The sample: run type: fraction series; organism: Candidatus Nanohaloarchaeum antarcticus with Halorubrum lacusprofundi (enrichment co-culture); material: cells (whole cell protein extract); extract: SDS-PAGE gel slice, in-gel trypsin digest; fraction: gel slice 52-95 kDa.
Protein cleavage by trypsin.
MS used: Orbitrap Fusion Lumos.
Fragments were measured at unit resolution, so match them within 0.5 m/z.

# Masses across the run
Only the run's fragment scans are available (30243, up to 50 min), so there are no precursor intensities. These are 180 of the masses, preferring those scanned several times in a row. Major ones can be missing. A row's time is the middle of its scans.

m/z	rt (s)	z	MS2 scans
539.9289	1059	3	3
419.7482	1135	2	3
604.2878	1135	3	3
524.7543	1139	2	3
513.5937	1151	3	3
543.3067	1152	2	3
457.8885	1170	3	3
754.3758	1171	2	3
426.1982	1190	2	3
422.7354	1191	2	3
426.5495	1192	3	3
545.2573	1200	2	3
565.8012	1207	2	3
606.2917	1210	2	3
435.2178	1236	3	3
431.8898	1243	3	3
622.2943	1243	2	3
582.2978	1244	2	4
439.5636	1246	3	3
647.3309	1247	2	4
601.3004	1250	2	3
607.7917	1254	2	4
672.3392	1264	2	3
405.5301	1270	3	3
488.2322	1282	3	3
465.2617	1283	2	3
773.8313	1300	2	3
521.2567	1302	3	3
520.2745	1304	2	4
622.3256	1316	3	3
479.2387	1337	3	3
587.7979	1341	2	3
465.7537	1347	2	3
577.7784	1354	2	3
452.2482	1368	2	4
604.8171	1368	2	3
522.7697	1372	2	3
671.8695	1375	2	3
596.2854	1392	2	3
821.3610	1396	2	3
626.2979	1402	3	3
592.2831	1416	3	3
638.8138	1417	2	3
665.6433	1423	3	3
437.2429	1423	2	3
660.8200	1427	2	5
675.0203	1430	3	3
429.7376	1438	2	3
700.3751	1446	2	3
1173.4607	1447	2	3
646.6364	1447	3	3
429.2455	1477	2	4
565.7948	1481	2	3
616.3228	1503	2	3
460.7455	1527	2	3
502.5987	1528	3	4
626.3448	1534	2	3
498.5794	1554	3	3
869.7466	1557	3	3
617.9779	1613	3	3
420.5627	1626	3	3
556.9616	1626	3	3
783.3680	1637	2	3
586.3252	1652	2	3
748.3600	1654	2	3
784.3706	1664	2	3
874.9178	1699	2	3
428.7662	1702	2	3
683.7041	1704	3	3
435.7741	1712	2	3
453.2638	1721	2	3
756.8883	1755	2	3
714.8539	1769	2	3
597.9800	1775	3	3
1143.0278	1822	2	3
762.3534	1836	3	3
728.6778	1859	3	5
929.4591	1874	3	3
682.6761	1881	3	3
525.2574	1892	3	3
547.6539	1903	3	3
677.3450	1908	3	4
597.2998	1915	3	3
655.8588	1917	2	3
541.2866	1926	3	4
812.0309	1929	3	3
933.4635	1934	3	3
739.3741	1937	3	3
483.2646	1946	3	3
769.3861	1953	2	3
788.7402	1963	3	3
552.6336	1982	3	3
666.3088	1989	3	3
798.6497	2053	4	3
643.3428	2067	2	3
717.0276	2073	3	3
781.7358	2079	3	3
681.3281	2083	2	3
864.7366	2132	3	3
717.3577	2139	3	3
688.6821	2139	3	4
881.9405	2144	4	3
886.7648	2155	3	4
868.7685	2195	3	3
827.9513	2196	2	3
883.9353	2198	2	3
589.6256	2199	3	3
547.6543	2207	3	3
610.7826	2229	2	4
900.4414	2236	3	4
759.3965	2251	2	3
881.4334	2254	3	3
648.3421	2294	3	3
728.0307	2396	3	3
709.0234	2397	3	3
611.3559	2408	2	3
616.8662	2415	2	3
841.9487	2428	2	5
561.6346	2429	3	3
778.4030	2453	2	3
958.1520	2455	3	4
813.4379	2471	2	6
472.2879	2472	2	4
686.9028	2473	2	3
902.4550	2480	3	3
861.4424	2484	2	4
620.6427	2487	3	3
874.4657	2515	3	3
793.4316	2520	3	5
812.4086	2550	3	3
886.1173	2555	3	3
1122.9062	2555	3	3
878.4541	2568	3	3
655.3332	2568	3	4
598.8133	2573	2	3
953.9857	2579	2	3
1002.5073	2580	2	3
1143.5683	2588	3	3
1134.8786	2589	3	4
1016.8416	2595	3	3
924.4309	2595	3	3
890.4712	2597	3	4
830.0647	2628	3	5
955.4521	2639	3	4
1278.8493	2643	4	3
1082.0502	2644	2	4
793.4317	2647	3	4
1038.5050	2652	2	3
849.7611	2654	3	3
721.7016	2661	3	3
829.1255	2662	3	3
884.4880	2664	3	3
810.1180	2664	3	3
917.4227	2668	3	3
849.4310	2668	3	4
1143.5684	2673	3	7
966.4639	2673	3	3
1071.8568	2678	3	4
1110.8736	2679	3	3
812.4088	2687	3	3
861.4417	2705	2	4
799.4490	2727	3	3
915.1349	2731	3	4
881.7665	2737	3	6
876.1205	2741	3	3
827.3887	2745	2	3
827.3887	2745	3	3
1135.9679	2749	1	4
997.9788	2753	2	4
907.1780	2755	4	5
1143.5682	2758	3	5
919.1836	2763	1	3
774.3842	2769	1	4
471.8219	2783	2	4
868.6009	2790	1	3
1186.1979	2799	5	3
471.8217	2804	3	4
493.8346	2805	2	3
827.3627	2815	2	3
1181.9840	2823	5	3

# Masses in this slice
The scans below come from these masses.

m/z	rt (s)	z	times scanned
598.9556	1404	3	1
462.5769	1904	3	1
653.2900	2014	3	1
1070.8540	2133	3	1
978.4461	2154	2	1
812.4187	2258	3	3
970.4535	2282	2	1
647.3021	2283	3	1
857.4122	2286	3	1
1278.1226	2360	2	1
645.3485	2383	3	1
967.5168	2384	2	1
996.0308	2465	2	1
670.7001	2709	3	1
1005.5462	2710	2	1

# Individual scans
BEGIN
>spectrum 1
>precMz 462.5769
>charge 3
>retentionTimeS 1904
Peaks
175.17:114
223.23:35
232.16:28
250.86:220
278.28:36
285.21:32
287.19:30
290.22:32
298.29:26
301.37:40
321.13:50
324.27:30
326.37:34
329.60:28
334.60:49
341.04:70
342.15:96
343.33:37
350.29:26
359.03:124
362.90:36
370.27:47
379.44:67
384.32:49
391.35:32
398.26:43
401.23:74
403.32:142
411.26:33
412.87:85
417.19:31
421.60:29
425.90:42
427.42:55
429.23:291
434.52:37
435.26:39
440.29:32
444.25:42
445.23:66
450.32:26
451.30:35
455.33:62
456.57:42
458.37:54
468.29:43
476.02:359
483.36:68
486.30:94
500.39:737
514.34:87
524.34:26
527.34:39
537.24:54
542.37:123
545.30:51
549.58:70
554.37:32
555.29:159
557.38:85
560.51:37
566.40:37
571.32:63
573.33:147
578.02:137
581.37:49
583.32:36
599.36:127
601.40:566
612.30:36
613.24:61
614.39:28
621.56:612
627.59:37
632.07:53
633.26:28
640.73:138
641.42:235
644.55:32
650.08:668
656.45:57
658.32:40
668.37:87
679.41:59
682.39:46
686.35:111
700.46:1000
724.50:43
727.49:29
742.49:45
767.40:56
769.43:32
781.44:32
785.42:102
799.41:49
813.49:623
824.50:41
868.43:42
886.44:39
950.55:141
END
Matched peaks: 175.17 (y1), 232.16 (b3), 250.86 (y4++), 290.22 (y2), 403.32 (y3), 476.02 (y8++), 500.39 (y4), 555.29 (b6-H2O), 573.33 (b6), 578.02 (y10++), 601.40 (y5), 621.56 (y11++), 650.08 (y12++), 668.37 (b7-H2O), 686.35 (b7), 700.46 (y6), 785.42 (b8), 813.49 (y7), 886.44 (b9), 950.55 (y8)
Interpretation: SGSGFHIVTPLDR, confident, 99%

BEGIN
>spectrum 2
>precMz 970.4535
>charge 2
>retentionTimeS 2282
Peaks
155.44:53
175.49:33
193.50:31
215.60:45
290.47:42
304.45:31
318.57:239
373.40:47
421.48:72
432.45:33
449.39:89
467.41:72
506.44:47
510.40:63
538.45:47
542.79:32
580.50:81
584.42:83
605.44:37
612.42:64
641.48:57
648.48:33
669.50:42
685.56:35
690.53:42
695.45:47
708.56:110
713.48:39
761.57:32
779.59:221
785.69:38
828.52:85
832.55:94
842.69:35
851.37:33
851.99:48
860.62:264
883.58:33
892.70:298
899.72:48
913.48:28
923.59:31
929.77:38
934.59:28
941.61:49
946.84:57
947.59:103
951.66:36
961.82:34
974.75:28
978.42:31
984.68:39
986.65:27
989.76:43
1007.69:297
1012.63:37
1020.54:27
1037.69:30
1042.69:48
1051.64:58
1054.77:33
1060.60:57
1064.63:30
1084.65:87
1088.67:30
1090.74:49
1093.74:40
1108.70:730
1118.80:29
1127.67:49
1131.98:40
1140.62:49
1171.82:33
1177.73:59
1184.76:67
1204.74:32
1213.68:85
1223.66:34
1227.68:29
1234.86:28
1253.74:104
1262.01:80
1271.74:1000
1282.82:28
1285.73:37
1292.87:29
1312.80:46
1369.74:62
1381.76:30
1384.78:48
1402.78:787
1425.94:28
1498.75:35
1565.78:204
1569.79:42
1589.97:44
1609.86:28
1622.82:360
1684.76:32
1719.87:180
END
Matched peaks: 304.45 (y2), 449.39 (y3-H2O), 467.41 (y3), 510.40 (a5), 538.45 (b5), 580.50 (y4), 641.48 (a6), 669.50 (b6), 690.53 (y5-H2O), 708.56 (y5), 761.57 (y6-H2O), 779.59 (y6), 832.55 (b7), 860.62 (y14++), 892.70 (y7), 989.76 (y8-H2O), 1007.69 (y8), 1020.54 (a9), 1090.74 (y9-H2O), 1108.70 (y9), 1204.74 (a11), 1253.74 (y10-H2O), 1271.74 (y10), 1384.78 (y11-H2O), 1402.78 (y11), 1565.78 (y12), 1622.82 (y13), 1719.87 (y14)
Interpretation: GYPGYMYTDLAQLYER, fairly confident, 90%

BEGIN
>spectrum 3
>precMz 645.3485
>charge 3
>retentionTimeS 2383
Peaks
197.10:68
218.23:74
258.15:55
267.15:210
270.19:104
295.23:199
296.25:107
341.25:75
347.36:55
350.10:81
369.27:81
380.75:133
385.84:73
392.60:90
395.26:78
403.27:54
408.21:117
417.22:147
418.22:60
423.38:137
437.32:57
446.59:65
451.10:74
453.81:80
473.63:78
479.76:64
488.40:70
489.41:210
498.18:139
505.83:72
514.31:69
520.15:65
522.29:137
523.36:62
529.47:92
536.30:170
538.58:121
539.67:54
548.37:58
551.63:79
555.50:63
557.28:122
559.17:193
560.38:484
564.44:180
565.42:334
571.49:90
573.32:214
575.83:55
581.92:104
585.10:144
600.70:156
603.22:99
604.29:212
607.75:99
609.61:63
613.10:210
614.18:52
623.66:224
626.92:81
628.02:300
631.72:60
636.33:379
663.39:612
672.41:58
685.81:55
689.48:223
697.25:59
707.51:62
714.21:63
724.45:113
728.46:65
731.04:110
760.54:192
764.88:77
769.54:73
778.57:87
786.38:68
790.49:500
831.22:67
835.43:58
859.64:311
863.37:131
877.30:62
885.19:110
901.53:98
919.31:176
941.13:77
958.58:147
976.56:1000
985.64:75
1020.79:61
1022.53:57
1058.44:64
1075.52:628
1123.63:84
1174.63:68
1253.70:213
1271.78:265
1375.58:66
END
Matched peaks: 218.23 (y2), 267.15 (a2), 295.23 (b2), 347.36 (y3), 408.21 (b3), 437.32 (a4), 489.41 (y5), 529.47 (y11-H2O++), 538.58 (y11++), 560.38 (y6), 564.44 (b5), 623.66 (b12++), 636.33 (y13++), 663.39 (b6), 672.41 (y7-NH3), 689.48 (y7), 760.54 (b7), 790.49 (y8), 859.64 (b8), 885.19 (y18-H2O++), 901.53 (y9-H2O), 958.58 (b9 or y10-H2O), 976.56 (y10), 1075.52 (y11), 1174.63 (y12), 1253.70 (y13-H2O), 1271.78 (y13)
Interpretation: FFIGVVPVVGETEAAAEAK, confident, 99%

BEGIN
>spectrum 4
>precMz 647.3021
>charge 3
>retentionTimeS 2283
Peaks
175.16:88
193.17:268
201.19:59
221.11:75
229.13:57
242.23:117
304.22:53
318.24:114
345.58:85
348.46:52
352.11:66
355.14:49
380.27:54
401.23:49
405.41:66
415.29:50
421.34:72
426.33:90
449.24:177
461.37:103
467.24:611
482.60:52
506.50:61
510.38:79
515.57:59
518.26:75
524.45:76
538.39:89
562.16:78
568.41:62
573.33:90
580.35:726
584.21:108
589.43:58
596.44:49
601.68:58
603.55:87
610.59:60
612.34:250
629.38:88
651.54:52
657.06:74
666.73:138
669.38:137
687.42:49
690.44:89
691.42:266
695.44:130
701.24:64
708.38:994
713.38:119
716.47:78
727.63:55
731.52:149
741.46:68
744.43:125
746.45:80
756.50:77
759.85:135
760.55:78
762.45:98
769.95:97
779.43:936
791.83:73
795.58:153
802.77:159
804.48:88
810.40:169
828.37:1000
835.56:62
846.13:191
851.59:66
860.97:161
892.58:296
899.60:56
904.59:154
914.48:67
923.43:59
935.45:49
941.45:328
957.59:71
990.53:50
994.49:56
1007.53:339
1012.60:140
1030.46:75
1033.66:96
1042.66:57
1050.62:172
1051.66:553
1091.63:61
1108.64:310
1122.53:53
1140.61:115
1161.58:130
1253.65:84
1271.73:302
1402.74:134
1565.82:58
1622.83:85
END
Same neutral mass as scan 2, in a different charge state and at about the same time. Recurring here: scan 2's y6, y7, y8, y9, y10, y11, y12 and y13.
Matched peaks: 175.16 (y1), 193.17 (a2), 221.11 (b2), 304.22 (y2), 318.24 (b3), 449.24 (y3-H2O), 467.24 (y3), 538.39 (b5), 580.35 (y4), 669.38 (b6), 690.44 (y5-H2O), 691.42 (y5-NH3), 708.38 (y5), 762.45 (y6-NH3), 779.43 (y6), 892.58 (y7), 941.45 (y15++), 990.53 (y8-NH3), 1007.53 (y8), 1030.46 (b9-H2O), 1108.64 (y9), 1161.58 (b10), 1253.65 (y10-H2O), 1271.73 (y10), 1402.74 (y11), 1565.82 (y12), 1622.83 (y13)
Interpretation: GYPGYMYTDLAQLYER, confident, 99%

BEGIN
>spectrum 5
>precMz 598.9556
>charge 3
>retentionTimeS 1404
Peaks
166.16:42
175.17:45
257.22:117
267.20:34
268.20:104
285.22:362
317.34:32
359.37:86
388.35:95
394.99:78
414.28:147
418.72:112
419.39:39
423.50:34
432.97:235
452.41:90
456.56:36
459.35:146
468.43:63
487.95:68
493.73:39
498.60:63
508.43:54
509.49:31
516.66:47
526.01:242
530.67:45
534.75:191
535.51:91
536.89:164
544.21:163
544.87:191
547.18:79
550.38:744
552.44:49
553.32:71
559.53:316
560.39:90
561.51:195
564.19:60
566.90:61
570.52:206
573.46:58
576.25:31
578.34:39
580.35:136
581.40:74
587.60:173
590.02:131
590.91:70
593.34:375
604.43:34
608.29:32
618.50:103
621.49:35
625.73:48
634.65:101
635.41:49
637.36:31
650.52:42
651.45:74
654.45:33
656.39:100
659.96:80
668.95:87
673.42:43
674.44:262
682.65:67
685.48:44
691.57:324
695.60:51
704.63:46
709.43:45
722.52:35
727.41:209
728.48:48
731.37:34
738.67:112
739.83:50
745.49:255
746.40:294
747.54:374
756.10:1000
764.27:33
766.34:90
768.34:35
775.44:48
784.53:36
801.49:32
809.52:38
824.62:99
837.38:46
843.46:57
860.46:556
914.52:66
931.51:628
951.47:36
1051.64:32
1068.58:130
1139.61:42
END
Matched peaks: 175.17 (y1), 257.22 (a2), 267.20 (b2-H2O), 285.22 (b2), 317.34 (y3), 388.35 (y4), 414.28 (b3), 432.97 (b7++), 459.35 (y5), 468.43 (b8++), 526.01 (b9++ or y11-H2O++), 534.75 (y11++), 550.38 (y16+++), 560.39 (y6), 561.51 (b10++ or y12-H2O++), 570.52 (y12++), 593.34 (parent-H2O+++), 618.50 (b11++), 656.39 (b5), 668.95 (b12++), 674.44 (y7), 691.57 (y14++), 709.43 (b6-H2O), 727.41 (b6), 745.49 (y8), 756.10 (y15++), 775.44 (b15++), 824.62 (y16++), 860.46 (y9), 931.51 (y10), 1068.58 (y11), 1139.61 (y12)
Interpretation: FHELEAHADANTAAAAR, confident, 99%

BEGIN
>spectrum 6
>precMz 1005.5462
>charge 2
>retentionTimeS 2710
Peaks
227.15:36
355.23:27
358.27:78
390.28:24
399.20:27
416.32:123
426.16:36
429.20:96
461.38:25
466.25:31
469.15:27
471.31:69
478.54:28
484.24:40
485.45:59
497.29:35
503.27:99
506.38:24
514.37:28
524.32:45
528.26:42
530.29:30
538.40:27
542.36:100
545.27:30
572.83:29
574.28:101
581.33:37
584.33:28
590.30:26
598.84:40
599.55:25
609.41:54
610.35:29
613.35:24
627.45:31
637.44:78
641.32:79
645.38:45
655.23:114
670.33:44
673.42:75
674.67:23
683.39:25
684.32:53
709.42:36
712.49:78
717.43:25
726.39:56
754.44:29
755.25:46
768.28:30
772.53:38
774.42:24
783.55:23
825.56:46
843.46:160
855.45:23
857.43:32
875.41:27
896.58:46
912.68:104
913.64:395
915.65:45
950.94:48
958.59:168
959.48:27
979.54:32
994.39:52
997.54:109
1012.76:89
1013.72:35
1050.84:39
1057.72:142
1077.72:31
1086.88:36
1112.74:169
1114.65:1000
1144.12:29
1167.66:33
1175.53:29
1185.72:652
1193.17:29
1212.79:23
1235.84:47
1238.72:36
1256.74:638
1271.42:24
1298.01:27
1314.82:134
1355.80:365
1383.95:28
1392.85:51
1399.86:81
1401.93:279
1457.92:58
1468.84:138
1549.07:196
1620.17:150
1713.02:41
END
Matched peaks: 399.20 (y4-NH3), 416.32 (y4), 503.27 (y5), 514.37 (a5), 524.32 (b5-H2O), 542.36 (b5), 574.28 (y6), 627.45 (a6), 637.44 (b6-H2O), 673.42 (y7), 772.53 (y8), 843.46 (y9), 896.58 (b9), 913.64 (y19++), 958.59 (y10), 959.48 (y10 iso1), 1057.72 (y11), 1114.65 (y12), 1185.72 (y13), 1256.74 (y14), 1355.80 (y15), 1468.84 (y16), 1713.02 (y18)
Interpretation: ALIDELVAAGVDAVVASPGSR, confident, 99%

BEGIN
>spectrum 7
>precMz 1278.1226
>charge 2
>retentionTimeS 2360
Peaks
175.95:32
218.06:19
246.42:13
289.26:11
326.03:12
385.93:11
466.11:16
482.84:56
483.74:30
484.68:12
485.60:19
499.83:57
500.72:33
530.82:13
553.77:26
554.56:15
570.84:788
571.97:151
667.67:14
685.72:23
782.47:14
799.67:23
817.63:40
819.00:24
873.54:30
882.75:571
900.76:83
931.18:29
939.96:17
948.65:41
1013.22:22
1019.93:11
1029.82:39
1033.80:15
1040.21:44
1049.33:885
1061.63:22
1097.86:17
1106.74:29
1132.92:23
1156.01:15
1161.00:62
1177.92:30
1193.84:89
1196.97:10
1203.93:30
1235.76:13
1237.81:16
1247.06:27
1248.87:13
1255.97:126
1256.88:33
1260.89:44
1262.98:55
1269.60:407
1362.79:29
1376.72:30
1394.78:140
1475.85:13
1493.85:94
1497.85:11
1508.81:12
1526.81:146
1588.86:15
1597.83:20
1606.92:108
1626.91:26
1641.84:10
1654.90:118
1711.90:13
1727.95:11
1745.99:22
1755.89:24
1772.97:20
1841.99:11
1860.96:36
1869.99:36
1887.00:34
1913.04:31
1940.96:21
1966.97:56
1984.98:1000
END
Matched peaks: 799.67 (y7), 900.76 (y8), 948.65 (b8), 1013.22 (y17++), 1029.82 (y9), 1061.63 (b9), 1269.60 (parent-NH3++), 1362.79 (b12), 1376.72 (y12-H2O), 1394.78 (y12), 1475.85 (y13-H2O), 1493.85 (y13), 1508.81 (b13-NH3), 1588.86 (y14-H2O), 1606.92 (y14), 1626.91 (a14), 1654.90 (b14), 1745.99 (y15-NH3), 1755.89 (b15), 1860.96 (y16-NH3), 1869.99 (b16), 1966.97 (b17-H2O), 1984.98 (b17)
Interpretation: MIVDAFDRLVDSYETNDAPNLR picked at isotope +1, fairly confident, 90%; alternatively MIVDAFDRLVDSYETNDAPN[Deamidated]LR, doubtful, 10%
Either deamidation, or the instrument picked a heavier isotope.

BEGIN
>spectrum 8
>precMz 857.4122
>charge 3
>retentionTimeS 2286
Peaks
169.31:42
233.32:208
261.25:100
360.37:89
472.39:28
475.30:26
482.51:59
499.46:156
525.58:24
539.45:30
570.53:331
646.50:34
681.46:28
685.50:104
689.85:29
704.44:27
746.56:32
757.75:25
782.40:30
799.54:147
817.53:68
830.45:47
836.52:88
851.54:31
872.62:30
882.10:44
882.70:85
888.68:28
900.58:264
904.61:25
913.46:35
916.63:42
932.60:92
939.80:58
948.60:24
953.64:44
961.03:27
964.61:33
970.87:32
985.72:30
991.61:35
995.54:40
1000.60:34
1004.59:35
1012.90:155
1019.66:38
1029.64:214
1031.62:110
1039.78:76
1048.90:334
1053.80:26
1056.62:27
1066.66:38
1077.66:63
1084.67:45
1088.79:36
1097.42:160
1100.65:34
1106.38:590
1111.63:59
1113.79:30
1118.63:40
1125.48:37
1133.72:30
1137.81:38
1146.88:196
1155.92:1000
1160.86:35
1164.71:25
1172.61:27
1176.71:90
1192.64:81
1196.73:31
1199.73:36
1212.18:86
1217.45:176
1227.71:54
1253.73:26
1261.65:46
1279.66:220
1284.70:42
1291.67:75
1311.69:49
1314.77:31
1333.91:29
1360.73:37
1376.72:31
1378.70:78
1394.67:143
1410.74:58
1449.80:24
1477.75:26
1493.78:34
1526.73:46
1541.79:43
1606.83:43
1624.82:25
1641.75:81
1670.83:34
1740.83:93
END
Matched peaks: 233.32 (a2), 261.25 (b2), 360.37 (b3), 475.30 (b4), 499.46 (y4), 539.45 (b9++), 570.53 (y5), 646.50 (b11++), 685.50 (y6), 799.54 (y7), 882.10 (y15++), 900.58 (y8), 939.80 (y16++), 964.61 (b8), 1012.90 (y17++), 1029.64 (y9), 1048.90 (y18++), 1077.66 (b9), 1097.42 (y19-H2O++), 1106.38 (y19++), 1146.88 (y20-H2O++), 1155.92 (y20++), 1176.71 (b10), 1192.64 (y10), 1212.18 (y21++), 1279.66 (y11), 1291.67 (b11), 1376.72 (y12-H2O), 1378.70 (b12), 1394.67 (y12), 1493.78 (y13), 1541.79 (b13), 1606.83 (y14), 1670.83 (b14)
Interpretation: M[Oxidation]IVDAFDRLVDSYETNDAPNLR, confident, 99%

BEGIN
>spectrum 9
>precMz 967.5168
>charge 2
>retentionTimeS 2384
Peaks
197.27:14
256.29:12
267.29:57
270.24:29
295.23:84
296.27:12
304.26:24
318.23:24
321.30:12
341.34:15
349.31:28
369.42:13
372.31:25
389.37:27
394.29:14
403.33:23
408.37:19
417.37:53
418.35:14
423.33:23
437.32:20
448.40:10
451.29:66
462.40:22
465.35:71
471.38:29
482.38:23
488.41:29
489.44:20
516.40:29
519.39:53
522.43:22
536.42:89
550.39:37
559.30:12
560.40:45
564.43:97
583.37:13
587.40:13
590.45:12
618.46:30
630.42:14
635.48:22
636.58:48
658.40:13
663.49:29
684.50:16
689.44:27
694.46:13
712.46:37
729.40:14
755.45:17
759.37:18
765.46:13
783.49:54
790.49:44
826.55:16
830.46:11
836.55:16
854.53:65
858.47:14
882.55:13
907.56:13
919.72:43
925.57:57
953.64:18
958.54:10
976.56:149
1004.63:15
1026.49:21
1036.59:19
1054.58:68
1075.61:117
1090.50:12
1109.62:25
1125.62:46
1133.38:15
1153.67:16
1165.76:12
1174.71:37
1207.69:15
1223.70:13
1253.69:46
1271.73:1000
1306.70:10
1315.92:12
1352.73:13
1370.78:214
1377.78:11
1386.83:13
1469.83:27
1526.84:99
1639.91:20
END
Same neutral mass as scan 3, at another charge and at about the same time. Shared peaks include that scan's y6, y7, y8, y10, y11, y12, y13 and y13++.
Matched peaks: 267.29 (a2), 295.23 (b2), 451.29 (y9-H2O++), 465.35 (b4), 471.38 (y5-H2O), 536.42 (a5), 560.40 (y6), 564.43 (b5), 635.48 (a6), 636.58 (y13++), 663.49 (b6), 689.44 (y7), 790.49 (y8), 976.56 (y10), 1075.61 (y11), 1174.71 (y12), 1253.69 (y13-H2O), 1271.73 (y13), 1370.78 (y14), 1469.83 (y15), 1526.84 (y16), 1639.91 (y17)
Interpretation: FFIGVVPVVGETEAAAEAK, confident, 99%

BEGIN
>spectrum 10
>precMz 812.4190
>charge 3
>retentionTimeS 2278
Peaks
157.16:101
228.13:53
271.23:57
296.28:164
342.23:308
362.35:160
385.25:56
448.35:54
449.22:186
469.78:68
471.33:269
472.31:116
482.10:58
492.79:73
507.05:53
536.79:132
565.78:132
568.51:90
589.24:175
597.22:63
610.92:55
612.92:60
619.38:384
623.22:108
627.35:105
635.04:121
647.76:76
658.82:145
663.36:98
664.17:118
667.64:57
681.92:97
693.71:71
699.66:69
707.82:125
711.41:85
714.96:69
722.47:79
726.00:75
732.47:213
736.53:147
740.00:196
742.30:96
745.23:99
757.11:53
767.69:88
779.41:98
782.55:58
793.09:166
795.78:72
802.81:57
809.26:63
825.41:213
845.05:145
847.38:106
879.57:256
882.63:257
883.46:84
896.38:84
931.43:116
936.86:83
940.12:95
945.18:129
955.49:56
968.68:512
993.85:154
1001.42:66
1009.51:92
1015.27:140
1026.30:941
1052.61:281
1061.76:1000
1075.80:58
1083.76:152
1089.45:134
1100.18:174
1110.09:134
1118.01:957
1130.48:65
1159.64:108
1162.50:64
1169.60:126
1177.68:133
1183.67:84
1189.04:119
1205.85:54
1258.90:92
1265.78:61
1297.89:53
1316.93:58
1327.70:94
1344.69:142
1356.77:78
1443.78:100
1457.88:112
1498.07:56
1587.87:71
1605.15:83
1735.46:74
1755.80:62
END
Matched peaks: 296.28 (b3-H2O), 362.35 (y4), 385.25 (b4), 449.22 (y5), 619.38 (y7), 627.35 (y18+++), 722.47 (b14++), 732.47 (y8), 825.41 (y16++), 879.57 (y9), 882.63 (y17++), 940.12 (y18++), 968.68 (y19++), 1026.30 (y20++), 1052.61 (y21-H2O++), 1061.76 (y21++), 1118.01 (y22++), 1177.68 (y12), 1443.78 (b14)
Interpretation: VTLADGDDTRDVGQLFLGLSGTGK, confident, 99%

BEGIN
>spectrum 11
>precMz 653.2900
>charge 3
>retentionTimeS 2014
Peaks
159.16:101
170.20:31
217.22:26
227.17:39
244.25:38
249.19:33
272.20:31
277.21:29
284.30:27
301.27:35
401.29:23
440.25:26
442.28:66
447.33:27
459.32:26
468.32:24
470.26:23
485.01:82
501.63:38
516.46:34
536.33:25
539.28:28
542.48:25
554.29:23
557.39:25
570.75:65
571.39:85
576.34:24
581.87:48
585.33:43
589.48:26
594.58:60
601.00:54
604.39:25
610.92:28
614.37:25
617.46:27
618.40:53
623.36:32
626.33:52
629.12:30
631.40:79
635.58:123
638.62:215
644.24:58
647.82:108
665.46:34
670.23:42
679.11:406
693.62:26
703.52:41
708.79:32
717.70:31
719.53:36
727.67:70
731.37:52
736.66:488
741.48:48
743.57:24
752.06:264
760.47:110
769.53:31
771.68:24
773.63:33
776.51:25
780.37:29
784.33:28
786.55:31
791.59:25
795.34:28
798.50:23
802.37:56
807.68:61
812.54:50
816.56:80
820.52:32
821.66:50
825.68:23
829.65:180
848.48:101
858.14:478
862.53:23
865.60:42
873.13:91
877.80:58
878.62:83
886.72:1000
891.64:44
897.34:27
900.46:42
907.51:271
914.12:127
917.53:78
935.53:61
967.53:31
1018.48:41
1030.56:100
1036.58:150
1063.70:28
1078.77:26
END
Matched peaks: 159.16 (immonium W), 301.27 (b3), 447.33 (y4), 485.01 (y8++), 635.58 (y11++), 638.62 (b11-H2O++ or b11-NH3++), 665.46 (y6), 679.11 (y12++), 736.66 (y13++), 812.54 (y7), 829.65 (y14++), 858.14 (y15++), 886.72 (y16++)
Interpretation: WGGWDSEGDRFAFASNR, confident, 99%

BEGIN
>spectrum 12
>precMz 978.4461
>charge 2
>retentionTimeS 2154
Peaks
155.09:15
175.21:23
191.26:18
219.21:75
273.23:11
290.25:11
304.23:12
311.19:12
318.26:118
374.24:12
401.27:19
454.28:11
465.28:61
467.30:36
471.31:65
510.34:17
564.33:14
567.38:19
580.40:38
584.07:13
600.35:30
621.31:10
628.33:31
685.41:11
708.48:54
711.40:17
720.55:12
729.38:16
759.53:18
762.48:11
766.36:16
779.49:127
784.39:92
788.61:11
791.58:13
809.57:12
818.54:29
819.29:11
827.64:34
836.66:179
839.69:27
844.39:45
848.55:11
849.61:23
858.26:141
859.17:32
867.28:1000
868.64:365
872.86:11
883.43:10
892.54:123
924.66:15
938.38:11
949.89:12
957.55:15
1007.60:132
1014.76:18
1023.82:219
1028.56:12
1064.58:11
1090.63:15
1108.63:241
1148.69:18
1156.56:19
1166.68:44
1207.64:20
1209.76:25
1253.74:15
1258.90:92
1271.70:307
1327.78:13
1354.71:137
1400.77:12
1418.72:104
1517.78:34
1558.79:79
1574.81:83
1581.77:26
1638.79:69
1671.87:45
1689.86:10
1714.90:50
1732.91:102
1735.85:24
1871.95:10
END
Compared with scan 2, the neutral mass is about 15.99 Da heavier. The peaks in common include scan 2's y3, y4, y5, y6, y7, y8, y9 and y10. Shifted by that mass, divided by the ion's charge: scan 2's y11 to 1418.72, y12 to 1581.77, y13 to 1638.79, y14 to 1735.85, y14++ to 868.64.
Matched peaks: 175.21 (y1), 304.23 (y2), 318.26 (b3), 467.30 (y3), 580.40 (y4), 708.48 (y5), 779.49 (y6), 868.64 (y14++), 892.54 (y7), 1007.60 (y8), 1108.63 (y9), 1271.70 (y10), 1418.72 (y11), 1581.77 (y12), 1638.79 (y13), 1735.85 (y14)
Interpretation: GYPGYM[Oxidation]YTDLAQLYER, confident, 99%

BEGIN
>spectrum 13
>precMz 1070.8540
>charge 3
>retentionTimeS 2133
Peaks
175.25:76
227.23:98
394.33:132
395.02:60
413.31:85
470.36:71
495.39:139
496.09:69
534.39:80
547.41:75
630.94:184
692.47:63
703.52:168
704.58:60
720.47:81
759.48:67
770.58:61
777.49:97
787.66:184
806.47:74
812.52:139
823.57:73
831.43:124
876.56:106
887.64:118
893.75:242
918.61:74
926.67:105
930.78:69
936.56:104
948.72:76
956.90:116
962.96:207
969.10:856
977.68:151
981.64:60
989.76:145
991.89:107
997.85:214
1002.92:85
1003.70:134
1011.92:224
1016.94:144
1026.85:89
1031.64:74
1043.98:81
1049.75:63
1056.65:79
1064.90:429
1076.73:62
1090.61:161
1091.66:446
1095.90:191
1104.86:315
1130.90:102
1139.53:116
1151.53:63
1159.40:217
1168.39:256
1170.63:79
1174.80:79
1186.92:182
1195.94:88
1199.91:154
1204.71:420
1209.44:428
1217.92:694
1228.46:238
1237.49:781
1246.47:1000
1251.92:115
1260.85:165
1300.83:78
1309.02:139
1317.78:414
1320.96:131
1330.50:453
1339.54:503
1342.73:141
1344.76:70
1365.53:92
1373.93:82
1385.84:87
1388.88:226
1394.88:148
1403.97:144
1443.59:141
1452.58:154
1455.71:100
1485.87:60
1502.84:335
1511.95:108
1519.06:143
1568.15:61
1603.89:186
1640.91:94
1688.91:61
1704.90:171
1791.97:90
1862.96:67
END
Matched peaks: 175.25 (y1), 394.33 (y6++), 495.39 (y8++), 534.39 (b5), 630.94 (y10++), 692.47 (a6), 720.47 (b6), 759.48 (b7-H2O), 770.58 (y6-NH3), 777.49 (b7), 787.66 (y6), 812.52 (y21+++), 831.43 (y22+++), 918.61 (b17++), 926.67 (y15++), 936.56 (y24+++), 989.76 (y8), 997.85 (y26+++), 1003.70 (b9), 1011.92 (y17++), 1016.94 (y27+++), 1064.90 (parent-H2O+++), 1095.90 (y19-H2O++), 1104.86 (y19++ or y9), 1217.92 (y21++), 1237.49 (y22-H2O++), 1246.47 (y22++), 1260.85 (y10), 1330.50 (y23-H2O++), 1339.54 (y23++), 1388.88 (b25-H2O++), 1394.88 (y24-H2O++), 1403.97 (y24++), 1443.59 (y25-H2O++), 1452.58 (y25++), 1519.06 (b27++), 1688.91 (y14)
Interpretation: YGSPEWGPEGEGLYLVTDRDSDTLRLER, fairly confident, 90%

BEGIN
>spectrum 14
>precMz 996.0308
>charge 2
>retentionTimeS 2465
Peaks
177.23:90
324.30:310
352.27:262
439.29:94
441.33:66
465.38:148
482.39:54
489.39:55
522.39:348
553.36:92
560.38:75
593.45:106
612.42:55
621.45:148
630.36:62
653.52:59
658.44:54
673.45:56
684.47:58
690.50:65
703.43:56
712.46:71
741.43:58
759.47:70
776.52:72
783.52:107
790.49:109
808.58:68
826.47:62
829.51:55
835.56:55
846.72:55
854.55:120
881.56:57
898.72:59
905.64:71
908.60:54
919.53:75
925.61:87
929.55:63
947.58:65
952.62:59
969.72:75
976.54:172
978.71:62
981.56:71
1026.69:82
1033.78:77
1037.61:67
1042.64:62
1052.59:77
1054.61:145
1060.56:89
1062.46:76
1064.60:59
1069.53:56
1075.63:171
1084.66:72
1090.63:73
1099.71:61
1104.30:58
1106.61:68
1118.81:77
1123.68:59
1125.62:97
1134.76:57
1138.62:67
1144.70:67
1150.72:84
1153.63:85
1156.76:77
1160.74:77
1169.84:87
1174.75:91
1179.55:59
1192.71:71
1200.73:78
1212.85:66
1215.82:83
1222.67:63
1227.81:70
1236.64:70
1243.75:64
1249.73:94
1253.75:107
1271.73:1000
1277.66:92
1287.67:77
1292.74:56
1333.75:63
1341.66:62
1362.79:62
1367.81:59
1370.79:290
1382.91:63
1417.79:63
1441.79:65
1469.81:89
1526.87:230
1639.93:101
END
Relative to scan 3, this peptide measures about 57.02 Da heavier. Recurring here: that scan's y5, y6, y8, y10, y11, y12 and y13. Shifted by that mass: that scan's b2 to 352.27, b3 to 465.38, b5 to 621.45.
Matched peaks: 177.23 (a1), 324.30 (a2), 352.27 (b2), 465.38 (b3), 489.39 (y5), 522.39 (b4), 560.38 (y6), 593.45 (a5), 621.45 (b5), 790.49 (y8), 898.72 (b8-H2O), 919.53 (y9), 976.54 (y10), 1054.61 (b10-H2O), 1075.63 (y11), 1156.76 (y12-H2O), 1174.75 (y12), 1253.75 (y13-H2O), 1271.73 (y13), 1370.79 (y14), 1469.81 (y15), 1526.87 (y16), 1639.93 (y17)
Interpretation: [Carbamidomethyl]-FFIGVVPVVGETEAAAEAK, leaning, 70%

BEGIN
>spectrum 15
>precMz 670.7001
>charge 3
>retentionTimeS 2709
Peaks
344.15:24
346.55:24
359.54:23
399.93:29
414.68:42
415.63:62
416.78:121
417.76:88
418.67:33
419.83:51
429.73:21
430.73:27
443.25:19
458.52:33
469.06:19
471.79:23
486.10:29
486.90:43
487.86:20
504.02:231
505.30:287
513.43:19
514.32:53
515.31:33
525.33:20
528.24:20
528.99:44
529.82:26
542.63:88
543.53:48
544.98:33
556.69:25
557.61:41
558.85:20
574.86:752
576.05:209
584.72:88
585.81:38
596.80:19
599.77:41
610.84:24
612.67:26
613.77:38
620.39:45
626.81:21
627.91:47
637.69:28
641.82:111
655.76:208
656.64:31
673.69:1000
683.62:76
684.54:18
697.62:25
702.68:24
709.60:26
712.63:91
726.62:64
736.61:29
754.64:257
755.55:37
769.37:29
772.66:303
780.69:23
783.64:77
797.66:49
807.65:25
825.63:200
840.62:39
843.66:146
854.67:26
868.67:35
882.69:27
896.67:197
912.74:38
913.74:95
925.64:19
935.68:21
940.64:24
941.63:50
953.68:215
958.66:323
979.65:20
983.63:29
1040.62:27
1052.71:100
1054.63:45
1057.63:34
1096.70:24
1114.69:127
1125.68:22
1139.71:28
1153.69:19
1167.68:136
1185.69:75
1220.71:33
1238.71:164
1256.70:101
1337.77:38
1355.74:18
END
The same neutral mass as scan 6, at another charge and at about the same time. The peaks in common include that scan's y8, y9, y10, y11, y12, y13, y14 and y19++.
Matched peaks: 542.63 (b5), 584.72 (b12++ or y13-H2O++), 655.76 (b6), 656.64 (b6 iso1), 673.69 (y7), 736.61 (b7-H2O), 754.64 (b7 or b16++), 772.66 (y8), 807.65 (b8-H2O), 825.63 (b8), 843.66 (y9), 896.67 (b9), 913.74 (y19++), 953.68 (b10), 958.66 (y10), 1052.71 (b11), 1057.63 (y11), 1114.69 (y12), 1167.68 (b12), 1185.69 (y13), 1238.71 (b13), 1256.70 (y14)
Interpretation: ALIDELVAAGVDAVVASPGSR, confident, 99%

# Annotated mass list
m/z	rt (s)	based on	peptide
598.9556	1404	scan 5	FHELEAHADANTAAAAR
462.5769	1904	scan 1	SGSGFHIVTPLDR
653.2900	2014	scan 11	WGGWDSEGDRFAFASNR
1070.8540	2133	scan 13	YGSPEWGPEGEGLYLVTDRDSDTLRLER
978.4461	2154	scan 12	GYPGYM[Oxidation]YTDLAQLYER
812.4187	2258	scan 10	VTLADGDDTRDVGQLFLGLSGTGK
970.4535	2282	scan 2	GYPGYMYTDLAQLYER
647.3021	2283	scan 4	GYPGYMYTDLAQLYER
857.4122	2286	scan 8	M[Oxidation]IVDAFDRLVDSYETNDAPNLR
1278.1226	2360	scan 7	MIVDAFDRLVDSYETNDAPNLR picked at isotope +1
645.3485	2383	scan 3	FFIGVVPVVGETEAAAEAK
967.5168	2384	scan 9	FFIGVVPVVGETEAAAEAK
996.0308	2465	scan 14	[Carbamidomethyl]-FFIGVVPVVGETEAAAEAK (uncertain)
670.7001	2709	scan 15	ALIDELVAAGVDAVVASPGSR
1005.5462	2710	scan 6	ALIDELVAAGVDAVVASPGSR